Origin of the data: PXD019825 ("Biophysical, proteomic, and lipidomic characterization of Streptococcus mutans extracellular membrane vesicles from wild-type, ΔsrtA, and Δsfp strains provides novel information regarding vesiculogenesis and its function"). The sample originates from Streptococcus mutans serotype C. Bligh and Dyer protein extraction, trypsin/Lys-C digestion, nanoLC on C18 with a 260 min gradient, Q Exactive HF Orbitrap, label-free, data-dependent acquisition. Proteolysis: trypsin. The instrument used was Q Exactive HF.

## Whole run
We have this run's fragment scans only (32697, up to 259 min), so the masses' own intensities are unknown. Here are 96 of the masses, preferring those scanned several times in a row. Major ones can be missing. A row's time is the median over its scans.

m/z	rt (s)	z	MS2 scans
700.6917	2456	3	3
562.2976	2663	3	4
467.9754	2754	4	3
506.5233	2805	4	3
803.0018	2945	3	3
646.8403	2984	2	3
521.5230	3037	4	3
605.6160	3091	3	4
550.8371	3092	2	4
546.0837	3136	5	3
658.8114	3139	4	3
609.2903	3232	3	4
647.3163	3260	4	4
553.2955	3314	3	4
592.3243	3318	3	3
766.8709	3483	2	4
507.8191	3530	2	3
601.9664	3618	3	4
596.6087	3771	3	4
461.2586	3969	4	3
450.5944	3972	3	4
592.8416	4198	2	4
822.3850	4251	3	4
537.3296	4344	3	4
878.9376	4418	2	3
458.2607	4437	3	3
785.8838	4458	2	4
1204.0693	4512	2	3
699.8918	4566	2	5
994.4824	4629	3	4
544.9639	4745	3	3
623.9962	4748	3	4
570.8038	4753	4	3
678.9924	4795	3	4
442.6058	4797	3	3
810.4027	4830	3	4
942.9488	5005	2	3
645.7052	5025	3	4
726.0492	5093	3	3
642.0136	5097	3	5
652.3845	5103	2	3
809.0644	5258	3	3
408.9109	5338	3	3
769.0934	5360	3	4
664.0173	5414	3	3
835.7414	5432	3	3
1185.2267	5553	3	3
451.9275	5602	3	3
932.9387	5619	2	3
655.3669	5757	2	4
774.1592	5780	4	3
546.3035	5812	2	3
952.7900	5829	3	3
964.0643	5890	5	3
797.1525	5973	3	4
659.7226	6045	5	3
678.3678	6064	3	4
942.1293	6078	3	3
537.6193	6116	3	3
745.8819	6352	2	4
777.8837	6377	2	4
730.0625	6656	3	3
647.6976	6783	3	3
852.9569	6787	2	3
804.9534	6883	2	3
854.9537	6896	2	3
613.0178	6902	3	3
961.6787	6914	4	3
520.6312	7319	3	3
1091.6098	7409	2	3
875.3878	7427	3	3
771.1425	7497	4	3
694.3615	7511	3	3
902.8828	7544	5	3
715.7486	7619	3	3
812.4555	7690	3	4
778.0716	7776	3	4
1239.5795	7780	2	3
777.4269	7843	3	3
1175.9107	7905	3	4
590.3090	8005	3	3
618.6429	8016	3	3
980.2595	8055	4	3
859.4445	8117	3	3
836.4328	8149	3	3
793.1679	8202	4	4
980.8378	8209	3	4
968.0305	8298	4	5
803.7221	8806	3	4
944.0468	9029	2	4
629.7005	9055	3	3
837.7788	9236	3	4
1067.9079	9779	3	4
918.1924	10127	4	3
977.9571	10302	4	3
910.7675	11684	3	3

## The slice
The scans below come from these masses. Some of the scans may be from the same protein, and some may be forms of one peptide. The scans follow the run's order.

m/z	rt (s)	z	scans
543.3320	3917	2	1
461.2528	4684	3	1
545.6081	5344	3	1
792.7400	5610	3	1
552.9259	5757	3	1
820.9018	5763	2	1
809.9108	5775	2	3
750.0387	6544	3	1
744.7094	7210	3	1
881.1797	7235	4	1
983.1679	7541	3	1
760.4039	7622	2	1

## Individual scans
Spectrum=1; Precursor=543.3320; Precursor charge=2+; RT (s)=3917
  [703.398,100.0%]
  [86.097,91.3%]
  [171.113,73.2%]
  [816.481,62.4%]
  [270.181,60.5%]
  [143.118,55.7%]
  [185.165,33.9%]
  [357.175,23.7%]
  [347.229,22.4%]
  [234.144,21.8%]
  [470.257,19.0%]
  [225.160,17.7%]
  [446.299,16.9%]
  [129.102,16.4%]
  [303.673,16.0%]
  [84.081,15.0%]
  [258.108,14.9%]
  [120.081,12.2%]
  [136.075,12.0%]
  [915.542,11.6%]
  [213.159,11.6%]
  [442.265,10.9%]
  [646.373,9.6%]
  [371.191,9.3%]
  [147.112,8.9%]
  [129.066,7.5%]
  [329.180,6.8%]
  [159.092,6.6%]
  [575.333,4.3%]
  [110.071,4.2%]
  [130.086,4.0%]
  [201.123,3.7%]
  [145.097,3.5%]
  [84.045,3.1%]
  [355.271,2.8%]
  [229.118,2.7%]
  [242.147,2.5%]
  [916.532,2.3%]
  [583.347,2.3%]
Rank 1: GLVIGAEVLSK, secure, 99%
Protein: Beta-ketoacyl-[acyl-carrier-protein] synthase III (fabH, Q8DSN2)
Assignments:
Imm-E-H2O	84.045
Imm-K-NH3	84.081
Imm-L/I	86.097
int GA	129.066
y1-H2O	129.102
y1-NH3	130.086
a2	143.118
y1	147.112
b2	171.113
int LV-CO	185.165
int LS	201.123
int LV	213.159
int EV	229.118
y2	234.144
int IGA	242.147
int GAE	258.108
b3	270.181
y3	347.229
int GAEV	357.175
int IGAE	371.191
y4	446.299
y5	575.333
y6	646.373
y7	703.398
y8	816.481
y9	915.542

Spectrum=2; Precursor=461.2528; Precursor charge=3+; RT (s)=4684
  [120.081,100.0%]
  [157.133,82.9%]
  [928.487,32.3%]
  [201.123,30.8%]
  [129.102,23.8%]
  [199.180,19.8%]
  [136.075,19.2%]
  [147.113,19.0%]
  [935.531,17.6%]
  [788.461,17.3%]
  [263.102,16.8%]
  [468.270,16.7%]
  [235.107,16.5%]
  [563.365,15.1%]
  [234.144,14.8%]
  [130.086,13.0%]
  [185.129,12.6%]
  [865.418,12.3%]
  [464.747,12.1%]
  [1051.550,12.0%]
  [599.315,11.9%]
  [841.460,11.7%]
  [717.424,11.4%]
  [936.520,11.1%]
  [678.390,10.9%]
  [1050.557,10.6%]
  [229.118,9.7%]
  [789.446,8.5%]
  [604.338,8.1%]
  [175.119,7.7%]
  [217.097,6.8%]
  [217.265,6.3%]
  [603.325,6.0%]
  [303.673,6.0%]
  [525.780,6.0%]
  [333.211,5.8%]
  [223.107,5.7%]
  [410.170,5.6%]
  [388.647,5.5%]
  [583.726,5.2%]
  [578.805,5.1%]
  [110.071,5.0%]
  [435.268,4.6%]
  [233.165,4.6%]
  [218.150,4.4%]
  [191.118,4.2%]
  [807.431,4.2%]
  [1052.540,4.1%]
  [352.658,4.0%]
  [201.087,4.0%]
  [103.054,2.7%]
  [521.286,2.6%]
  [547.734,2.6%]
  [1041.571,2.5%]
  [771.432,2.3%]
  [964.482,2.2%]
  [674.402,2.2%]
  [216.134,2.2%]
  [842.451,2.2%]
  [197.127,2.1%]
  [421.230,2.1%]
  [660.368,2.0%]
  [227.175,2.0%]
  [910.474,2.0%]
Rank 1: AIFDFAIRDVSK, secure, 99%
Protein: Beta-ketoacyl-[acyl-carrier-protein] synthase III (fabH, Q8DSN2)
Assignments:
Imm-F	120.081
y1-H2O	129.102
y1-NH3	130.086
y1	147.113
a2	157.133
b2	185.129
y2-H2O	216.134
y2	234.144
int FD-CO	235.107
int FD	263.102
y3	333.211
int FDF	410.170
y8++	468.270
y9++	525.780
y10++	599.315
y5	604.338
y6	717.424
y7-NH3	771.432
y7	788.461
y8	935.531
y9	1050.557
Another precursor seems to contribute: LLDISYDKFIR (3+), giving y1 175.119, b2 227.175, y3 435.268, y4 563.365, y5 678.390, y6 841.460, y7 928.487, y8 1041.571

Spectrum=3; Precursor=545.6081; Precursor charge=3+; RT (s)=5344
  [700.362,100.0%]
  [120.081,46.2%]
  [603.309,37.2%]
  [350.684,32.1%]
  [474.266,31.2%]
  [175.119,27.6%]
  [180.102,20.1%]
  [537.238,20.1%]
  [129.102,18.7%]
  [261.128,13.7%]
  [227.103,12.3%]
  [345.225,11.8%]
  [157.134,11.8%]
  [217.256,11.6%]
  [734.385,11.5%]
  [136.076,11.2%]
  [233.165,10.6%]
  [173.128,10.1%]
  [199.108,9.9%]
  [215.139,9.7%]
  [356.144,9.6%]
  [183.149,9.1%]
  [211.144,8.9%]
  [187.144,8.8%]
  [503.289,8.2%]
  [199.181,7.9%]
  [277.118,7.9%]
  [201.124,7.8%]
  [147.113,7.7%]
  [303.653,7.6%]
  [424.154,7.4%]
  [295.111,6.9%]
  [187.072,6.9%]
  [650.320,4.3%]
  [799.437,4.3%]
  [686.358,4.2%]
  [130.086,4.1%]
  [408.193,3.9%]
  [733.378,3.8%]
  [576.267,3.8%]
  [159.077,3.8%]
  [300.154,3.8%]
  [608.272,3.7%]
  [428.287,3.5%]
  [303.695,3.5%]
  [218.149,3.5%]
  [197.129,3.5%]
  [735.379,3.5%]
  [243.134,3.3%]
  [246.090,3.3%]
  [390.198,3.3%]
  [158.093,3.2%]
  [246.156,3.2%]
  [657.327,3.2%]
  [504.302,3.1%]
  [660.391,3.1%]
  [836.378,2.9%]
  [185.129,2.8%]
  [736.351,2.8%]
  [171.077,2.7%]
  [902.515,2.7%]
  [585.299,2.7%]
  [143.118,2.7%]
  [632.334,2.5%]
Rank 1: IM[+15.9949]FEIADVPEEVAR, secure, 99%
Protein: Large ribosomal subunit protein uL16 (rplP, Q8DS20)
Assignments:
Imm-F	120.081
int IA-CO	157.134
y1-NH3	158.093
int AD-CO	159.077
y1	175.119
int IA	185.129
int AD	187.072
b2-CH4SO	197.129
int PE-CO	199.108
int EI-CO	215.139
int PE	227.103
int EI	243.134
y2	246.156
b2	261.128
int FE	277.118
int M[+15.9949]F	295.111
int IAD	300.154
y3	345.225
y6++	350.684
int PEE	356.144
b3	408.193
int M[+15.9949]FE	424.154
y4	474.266
b4	537.238
y5-H2O	585.299
y5	603.309
b5	650.320
y6	700.362
y7	799.437
b7	836.378

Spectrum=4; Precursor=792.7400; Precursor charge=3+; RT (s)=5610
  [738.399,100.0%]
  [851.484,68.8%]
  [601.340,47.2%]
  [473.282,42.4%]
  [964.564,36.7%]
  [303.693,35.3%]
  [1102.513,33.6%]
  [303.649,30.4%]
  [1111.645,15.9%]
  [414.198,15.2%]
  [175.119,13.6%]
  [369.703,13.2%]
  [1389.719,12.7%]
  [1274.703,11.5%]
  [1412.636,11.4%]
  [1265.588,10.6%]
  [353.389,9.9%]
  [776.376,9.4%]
Rank 1: KSDM[+15.9949]PVEAIDYFLLHQANIR, probable, 90%
Protein: Beta-ketoacyl-[acyl-carrier-protein] synthase III (fabH, Q8DSN2)
Assignments:
y1	175.119
y6++	369.703
b4-CH4SO	414.198
y4	473.282
y5	601.340
y6	738.399
y7	851.484
y8	964.564
b10	1102.513
y9	1111.645
y10	1274.703
y11	1389.719
b12	1412.636

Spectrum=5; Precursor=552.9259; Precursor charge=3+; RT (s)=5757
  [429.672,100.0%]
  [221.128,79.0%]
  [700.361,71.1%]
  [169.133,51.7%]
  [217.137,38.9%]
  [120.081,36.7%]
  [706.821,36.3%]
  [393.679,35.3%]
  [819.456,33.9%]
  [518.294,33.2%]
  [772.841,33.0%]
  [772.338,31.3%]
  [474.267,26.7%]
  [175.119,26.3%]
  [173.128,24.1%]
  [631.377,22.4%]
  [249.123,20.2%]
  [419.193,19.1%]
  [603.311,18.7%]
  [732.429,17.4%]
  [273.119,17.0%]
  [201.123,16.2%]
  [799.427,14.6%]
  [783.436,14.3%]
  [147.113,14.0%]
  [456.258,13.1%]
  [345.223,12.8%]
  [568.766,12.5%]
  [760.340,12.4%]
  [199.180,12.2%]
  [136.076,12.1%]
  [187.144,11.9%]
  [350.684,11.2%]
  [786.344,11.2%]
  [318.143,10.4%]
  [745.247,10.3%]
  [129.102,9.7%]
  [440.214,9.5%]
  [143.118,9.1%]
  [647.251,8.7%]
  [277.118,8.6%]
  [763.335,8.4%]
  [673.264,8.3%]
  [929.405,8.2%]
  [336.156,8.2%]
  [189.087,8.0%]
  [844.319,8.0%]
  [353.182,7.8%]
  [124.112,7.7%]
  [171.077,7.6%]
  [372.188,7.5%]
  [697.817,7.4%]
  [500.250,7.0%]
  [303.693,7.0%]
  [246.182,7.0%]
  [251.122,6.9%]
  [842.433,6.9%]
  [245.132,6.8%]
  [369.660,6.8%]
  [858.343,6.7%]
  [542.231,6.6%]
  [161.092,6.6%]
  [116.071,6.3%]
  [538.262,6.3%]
Compared with scan 3, this peptide measures about 21.95 Da heavier. Recurring here: that scan's y1, y3, y4, y5, y6, y6++ and y7. Shifted by that mass: that scan's b7 to 858.343.
Rank 1: IMFEIADVPEEVAR, carrying a calcium ion in place of two protons (+37.947 Da) at an undetermined site, probable, 90%
Protein: Large ribosomal subunit protein uL16 (rplP, Q8DS20)
Assignments:
Imm-F	120.081
y1	175.119
a2	217.137
b2	245.132
y3	345.223
y6++	350.684
y4-H2O	456.258
y4	474.267
y10++	568.766
y5	603.311
y12-H2O++	697.817
y6	700.361
y12++	706.821
y13-H2O++	763.335
y13++	772.338
y13++ isotope	772.841
y7	799.427
b7	858.343

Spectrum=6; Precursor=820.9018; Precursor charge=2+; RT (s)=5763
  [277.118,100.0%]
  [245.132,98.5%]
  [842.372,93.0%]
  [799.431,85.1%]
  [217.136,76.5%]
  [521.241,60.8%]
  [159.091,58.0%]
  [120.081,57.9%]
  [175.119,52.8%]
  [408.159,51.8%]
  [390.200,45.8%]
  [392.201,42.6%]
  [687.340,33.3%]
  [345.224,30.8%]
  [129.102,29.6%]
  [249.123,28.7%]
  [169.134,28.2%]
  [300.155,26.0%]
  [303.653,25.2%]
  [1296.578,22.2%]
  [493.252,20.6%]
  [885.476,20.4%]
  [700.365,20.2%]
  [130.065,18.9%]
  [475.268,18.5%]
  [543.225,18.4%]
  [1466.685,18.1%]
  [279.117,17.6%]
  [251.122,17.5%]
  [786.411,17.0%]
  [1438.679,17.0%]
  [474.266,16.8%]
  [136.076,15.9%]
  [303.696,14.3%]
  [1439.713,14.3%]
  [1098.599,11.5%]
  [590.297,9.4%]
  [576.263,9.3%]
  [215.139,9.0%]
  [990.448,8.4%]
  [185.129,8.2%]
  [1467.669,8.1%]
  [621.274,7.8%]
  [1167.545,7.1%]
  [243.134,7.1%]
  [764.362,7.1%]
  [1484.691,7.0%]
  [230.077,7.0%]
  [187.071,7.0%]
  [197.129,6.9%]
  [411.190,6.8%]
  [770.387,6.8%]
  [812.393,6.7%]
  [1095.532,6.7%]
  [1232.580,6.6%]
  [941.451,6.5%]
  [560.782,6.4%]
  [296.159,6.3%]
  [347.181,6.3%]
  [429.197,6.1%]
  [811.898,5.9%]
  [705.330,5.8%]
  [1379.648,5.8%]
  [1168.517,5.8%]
Against scan 3, the neutral mass is about 5.99 Da heavier. Shared peaks include that scan's y1, y3, y4, y6 and y7. Shifted by that mass: that scan's b7 to 842.372.
Rank 1: IMFEIADVPEEVAR with a sodium ion in place of a proton (+21.982 Da); the site is not settled, probable, 90%
Protein: Large ribosomal subunit protein uL16 (rplP, Q8DS20)
Assignments:
Imm-F	120.081
int VP-CO	169.134
y1	175.119
int IA	185.129
int VP	197.129
int EI-CO	215.139
a2	217.136
int EI	243.134
b2	245.132
int FE-CO	249.123
int MF-CO	251.122
int FE	277.118
int MF	279.117
int EVA	300.155
y3	345.224
int FEI	390.200
b3	392.201
int MFE	408.159
int EEVA	429.197
y4	474.266
b4	521.241
y10++	560.782
y6	700.365
y13++	764.362
y7	799.431
prec-H2O++	811.898
prec-NH3++	812.393
b7	842.372
b8	941.451
y9-NH3	990.448
b10	1167.545
y11-NH3	1232.580
b11	1296.578
y12-NH3	1379.648
b13	1466.685

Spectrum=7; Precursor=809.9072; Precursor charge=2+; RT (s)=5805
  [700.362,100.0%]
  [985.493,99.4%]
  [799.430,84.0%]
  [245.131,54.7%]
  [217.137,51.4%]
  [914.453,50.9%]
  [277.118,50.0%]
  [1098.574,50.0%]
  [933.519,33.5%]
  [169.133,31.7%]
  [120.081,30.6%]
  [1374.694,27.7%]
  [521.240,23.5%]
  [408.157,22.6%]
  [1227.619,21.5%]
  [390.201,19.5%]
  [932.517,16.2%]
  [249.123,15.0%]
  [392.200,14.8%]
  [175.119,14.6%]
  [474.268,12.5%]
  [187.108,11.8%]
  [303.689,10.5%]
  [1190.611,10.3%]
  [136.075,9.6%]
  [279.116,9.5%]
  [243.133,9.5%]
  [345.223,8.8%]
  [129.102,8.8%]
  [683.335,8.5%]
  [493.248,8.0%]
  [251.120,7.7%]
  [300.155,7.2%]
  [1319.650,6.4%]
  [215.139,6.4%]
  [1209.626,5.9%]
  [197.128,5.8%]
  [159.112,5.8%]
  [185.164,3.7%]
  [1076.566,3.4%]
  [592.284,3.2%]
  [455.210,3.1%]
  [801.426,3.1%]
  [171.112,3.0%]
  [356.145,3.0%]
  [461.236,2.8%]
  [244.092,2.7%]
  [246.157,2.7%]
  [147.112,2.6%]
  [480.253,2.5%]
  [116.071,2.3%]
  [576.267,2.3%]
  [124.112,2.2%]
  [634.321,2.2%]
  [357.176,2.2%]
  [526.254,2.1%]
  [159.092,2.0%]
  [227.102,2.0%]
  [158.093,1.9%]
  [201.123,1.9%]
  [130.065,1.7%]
Relative to scan 3, the neutral mass is about 16.00 Da lighter. Recurring here: that scan's y1, y2, y3, y4, y6 and y7. Moved by the same mass: that scan's b2 to 245.131, b3 to 392.200, b4 to 521.240, b5 to 634.321.
Rank 1: IMFEIADVPEEVAR, secure, 99%
Protein: Large ribosomal subunit protein uL16 (rplP, Q8DS20)
Assignments:
Imm-F	120.081
y1-NH3	158.093
int VP-CO	169.133
int VA	171.112
y1	175.119
int VP	197.128
int EI-CO	215.139
a2	217.137
int PE	227.102
int EI	243.133
b2	245.131
y2	246.157
int FE-CO	249.123
int MF-CO	251.120
int FE	277.118
int MF	279.116
int IAD	300.155
y3	345.223
int PEE	356.145
int FEI	390.201
b3	392.200
int MFE	408.157
int VPEE	455.210
int FEIA	461.236
y4	474.268
y9++	493.248
b4	521.240
b5	634.321
y6-NH3	683.335
y6	700.362
y7	799.430
y8	914.453
y9	985.493
y10	1098.574
y11-H2O	1209.626
y11	1227.619
y12	1374.694

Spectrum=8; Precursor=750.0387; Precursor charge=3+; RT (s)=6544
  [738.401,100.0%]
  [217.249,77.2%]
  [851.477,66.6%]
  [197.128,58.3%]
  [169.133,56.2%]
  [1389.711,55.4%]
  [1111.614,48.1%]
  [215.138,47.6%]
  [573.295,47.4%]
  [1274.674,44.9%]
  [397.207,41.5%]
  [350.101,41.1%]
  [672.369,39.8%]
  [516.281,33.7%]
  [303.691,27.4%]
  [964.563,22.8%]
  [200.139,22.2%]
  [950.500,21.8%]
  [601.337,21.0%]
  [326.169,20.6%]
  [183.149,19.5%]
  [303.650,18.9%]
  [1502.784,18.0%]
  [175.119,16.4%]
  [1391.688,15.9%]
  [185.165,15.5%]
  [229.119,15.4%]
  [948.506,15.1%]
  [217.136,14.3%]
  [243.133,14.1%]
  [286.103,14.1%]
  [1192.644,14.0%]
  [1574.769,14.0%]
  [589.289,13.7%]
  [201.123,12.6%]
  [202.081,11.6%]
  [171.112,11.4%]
Against scan 4, the neutral mass is about 128.10 Da lighter. The peaks in common include that scan's y1, y5, y6, y7, y8 and y11.
Rank 1: SDM[+15.9949]PVEAIDYFLLHQANIR, probable, 90%
Protein: Beta-ketoacyl-[acyl-carrier-protein] synthase III (fabH, Q8DSN2)
Assignments:
y1	175.119
b3-CH4SO	286.103
int PVE	326.169
b3	350.101
int PVEA	397.207
y5	601.337
y6	738.401
y7	851.477
y8	964.563
y9	1111.614
y10	1274.674
y11	1389.711
y12	1502.784

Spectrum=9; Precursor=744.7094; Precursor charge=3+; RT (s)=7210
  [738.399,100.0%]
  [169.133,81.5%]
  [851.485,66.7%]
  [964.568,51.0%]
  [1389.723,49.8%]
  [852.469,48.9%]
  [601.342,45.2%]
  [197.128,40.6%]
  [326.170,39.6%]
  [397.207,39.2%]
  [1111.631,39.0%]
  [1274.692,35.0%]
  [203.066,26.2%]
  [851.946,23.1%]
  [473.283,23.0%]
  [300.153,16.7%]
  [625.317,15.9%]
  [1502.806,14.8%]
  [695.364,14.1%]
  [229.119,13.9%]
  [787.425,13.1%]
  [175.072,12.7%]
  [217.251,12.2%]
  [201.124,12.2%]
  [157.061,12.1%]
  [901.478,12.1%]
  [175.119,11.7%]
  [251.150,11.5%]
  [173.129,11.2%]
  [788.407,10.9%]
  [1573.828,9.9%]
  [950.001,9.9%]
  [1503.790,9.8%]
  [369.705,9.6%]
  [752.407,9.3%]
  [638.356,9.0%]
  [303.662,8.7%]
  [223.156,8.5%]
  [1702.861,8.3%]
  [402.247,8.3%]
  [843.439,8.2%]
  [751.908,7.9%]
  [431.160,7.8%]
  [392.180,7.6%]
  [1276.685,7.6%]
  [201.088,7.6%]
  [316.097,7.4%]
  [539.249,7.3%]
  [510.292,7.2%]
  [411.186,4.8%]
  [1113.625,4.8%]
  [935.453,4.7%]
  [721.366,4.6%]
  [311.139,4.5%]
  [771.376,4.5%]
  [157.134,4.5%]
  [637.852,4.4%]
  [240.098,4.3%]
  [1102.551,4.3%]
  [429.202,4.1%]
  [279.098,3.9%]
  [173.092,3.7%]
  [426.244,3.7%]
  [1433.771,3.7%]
Relative to scan 8, the neutral mass is about 15.99 Da lighter. The peaks in common include that scan's y5, y6, y7, y8, y9, y10, y11 and y12.
Rank 1: SDMPVEAIDYFLLHQANIR, secure, 99%
Protein: Beta-ketoacyl-[acyl-carrier-protein] synthase III (fabH, Q8DSN2)
Assignments:
int PV-CO	169.133
int EA-CO	173.092
a2	175.072
y1	175.119
int PV	197.128
int EA	201.088
int VE-CO	201.124
b2	203.066
int LH-CO	223.156
int VE	229.119
int LH	251.150
int DY	279.098
int VEA	300.153
int YF	311.139
b3-H2O	316.097
int PVE	326.170
y6++	369.705
int IDY	392.180
int PVEA	397.207
y3	402.247
y7++	426.244
b4	431.160
y4	473.283
int PVEAI	510.292
int IDYF	539.249
y5	601.342
int PVEAID	625.317
y10++	637.852
y11++	695.364
y6-NH3	721.366
y6	738.399
y12++	751.908
y12++ isotope	752.407
y13++	787.425
y14-NH3++	843.439
y7	851.485
y14++	851.946
y15++	901.478
y16++	950.001
y8	964.568
y9	1111.631
y10	1274.692
y11	1389.723
y12	1502.806
y13	1573.828
y14	1702.861

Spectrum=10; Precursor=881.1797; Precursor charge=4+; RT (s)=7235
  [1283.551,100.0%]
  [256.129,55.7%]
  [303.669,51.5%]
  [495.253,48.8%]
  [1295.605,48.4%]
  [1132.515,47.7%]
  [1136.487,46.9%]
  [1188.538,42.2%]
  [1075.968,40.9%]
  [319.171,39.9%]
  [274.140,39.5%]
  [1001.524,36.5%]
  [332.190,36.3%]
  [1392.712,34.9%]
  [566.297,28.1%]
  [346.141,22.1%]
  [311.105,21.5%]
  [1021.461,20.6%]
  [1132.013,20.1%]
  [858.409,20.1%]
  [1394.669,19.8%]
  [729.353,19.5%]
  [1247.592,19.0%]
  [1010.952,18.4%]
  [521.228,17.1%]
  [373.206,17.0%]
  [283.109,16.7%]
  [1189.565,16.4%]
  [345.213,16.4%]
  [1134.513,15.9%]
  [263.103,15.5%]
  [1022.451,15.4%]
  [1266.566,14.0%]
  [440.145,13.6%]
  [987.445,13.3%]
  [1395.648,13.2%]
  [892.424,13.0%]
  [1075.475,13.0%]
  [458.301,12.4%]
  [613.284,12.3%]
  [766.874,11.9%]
Rank 1: TTAVLFGDGAGGVLLEADSSEHFLFESIHSDGSR, probable, 90%
Protein: Beta-ketoacyl-[acyl-carrier-protein] synthase III (fabH, Q8DSN2)
Assignments:
b3-H2O	256.129
b3	274.140
y3	319.171
a4	345.213
b4	373.206
y5	521.228
y8	858.409
y9	987.445
y18++	1010.952
y19++	1075.475
y20++	1132.013
y20++ isotope	1132.515
y10	1134.513
y21++	1188.538
y11	1247.592
y12	1394.669
Another precursor seems to contribute: M[+15.9949]YESSPVAFDTIFDEYYAYGQK (3+), giving b2 311.105, y3 332.190, b3 440.145, y4 495.253, y6 729.353, y8 1021.461, y9 1136.487, y10 1283.551

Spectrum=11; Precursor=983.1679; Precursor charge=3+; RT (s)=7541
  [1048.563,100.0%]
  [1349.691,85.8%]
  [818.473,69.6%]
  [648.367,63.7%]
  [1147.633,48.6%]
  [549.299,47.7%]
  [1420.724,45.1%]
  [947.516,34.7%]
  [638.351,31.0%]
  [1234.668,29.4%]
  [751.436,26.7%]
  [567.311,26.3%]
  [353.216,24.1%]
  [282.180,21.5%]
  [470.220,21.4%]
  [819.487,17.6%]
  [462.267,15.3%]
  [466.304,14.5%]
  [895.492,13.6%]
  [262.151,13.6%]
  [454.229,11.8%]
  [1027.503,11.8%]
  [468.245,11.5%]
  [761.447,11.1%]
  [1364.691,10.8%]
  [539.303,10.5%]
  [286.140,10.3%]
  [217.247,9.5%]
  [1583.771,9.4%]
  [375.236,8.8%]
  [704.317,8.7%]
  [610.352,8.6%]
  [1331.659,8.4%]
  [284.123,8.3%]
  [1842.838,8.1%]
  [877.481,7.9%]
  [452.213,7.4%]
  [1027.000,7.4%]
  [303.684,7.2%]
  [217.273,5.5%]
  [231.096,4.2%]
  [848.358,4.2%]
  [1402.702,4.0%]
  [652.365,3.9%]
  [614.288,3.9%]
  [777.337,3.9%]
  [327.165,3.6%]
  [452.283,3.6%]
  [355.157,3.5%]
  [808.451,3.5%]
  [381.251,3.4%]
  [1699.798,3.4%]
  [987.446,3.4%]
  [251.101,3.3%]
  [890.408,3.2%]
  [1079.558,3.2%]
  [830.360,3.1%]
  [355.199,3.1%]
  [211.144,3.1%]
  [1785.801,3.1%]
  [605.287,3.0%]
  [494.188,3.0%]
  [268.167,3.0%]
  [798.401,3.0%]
Rank 1: no peptide assigned
Part of the spectrum fits: VGEPAIAIGSPLGSDYANSVTEGIVSSLSR (3+), giving y2 262.151, b3 286.140, y3 375.236, b5 454.229, y4 462.267, y5 549.299, b6 567.311, b7 638.351, y6 648.367, b8 751.436, y7 761.447, b9 808.451, y8 818.473, b10 895.492, y9 947.516, y10 1048.563, y11 1147.633, y12 1234.668

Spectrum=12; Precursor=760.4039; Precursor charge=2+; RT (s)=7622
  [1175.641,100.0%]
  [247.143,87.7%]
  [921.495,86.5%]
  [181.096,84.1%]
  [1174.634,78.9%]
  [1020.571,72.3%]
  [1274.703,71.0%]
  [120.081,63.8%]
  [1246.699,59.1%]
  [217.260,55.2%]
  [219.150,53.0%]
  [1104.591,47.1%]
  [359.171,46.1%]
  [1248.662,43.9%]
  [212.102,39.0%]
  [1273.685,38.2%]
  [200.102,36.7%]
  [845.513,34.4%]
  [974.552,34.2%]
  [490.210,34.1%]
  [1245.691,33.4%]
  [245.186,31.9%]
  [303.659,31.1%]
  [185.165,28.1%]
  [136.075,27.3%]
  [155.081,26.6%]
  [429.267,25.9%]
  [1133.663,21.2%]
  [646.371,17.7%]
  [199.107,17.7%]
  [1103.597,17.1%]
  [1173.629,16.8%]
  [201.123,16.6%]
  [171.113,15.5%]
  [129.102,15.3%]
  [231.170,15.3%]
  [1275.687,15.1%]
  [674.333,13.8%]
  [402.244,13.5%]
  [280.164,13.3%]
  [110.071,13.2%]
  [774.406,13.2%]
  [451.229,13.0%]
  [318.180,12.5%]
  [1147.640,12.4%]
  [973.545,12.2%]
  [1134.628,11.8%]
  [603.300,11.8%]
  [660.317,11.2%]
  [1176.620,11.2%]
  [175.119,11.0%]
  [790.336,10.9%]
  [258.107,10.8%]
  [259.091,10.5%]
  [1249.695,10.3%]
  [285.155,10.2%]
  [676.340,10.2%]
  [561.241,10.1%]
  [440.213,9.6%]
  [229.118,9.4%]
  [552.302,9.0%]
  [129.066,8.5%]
Rank 1: not identified

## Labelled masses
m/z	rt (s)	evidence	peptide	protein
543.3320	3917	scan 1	GLVIGAEVLSK	fabH
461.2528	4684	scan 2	AIFDFAIRDVSK	fabH
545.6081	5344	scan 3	IM[+15.9949]FEIADVPEEVAR	rplP
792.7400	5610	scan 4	KSDM[+15.9949]PVEAIDYFLLHQANIR	fabH
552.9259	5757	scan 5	IMFEIADVPEEVAR with a calcium ion in place of two protons (+37.947 Da); the site is not settled	rplP
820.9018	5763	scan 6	IMFEIADVPEEVAR plus a sodium ion in place of a proton (+21.982 Da), site not determined	rplP
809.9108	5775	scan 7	IMFEIADVPEEVAR	rplP
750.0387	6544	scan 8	SDM[+15.9949]PVEAIDYFLLHQANIR	fabH
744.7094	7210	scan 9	SDMPVEAIDYFLLHQANIR	fabH
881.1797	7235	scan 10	TTAVLFGDGAGGVLLEADSSEHFLFESIHSDGSR	fabH
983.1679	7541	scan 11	unassigned	-
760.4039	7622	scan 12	unassigned	-

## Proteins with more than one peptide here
- Scans 1, 2, 4, 8, 9 and 10: 5 peptides of Beta-ketoacyl-[acyl-carrier-protein] synthase III (fabH, Q8DSN2). These scans cover residues 134-144, 152-185, 217-228 and 236-255 of its 325 residues.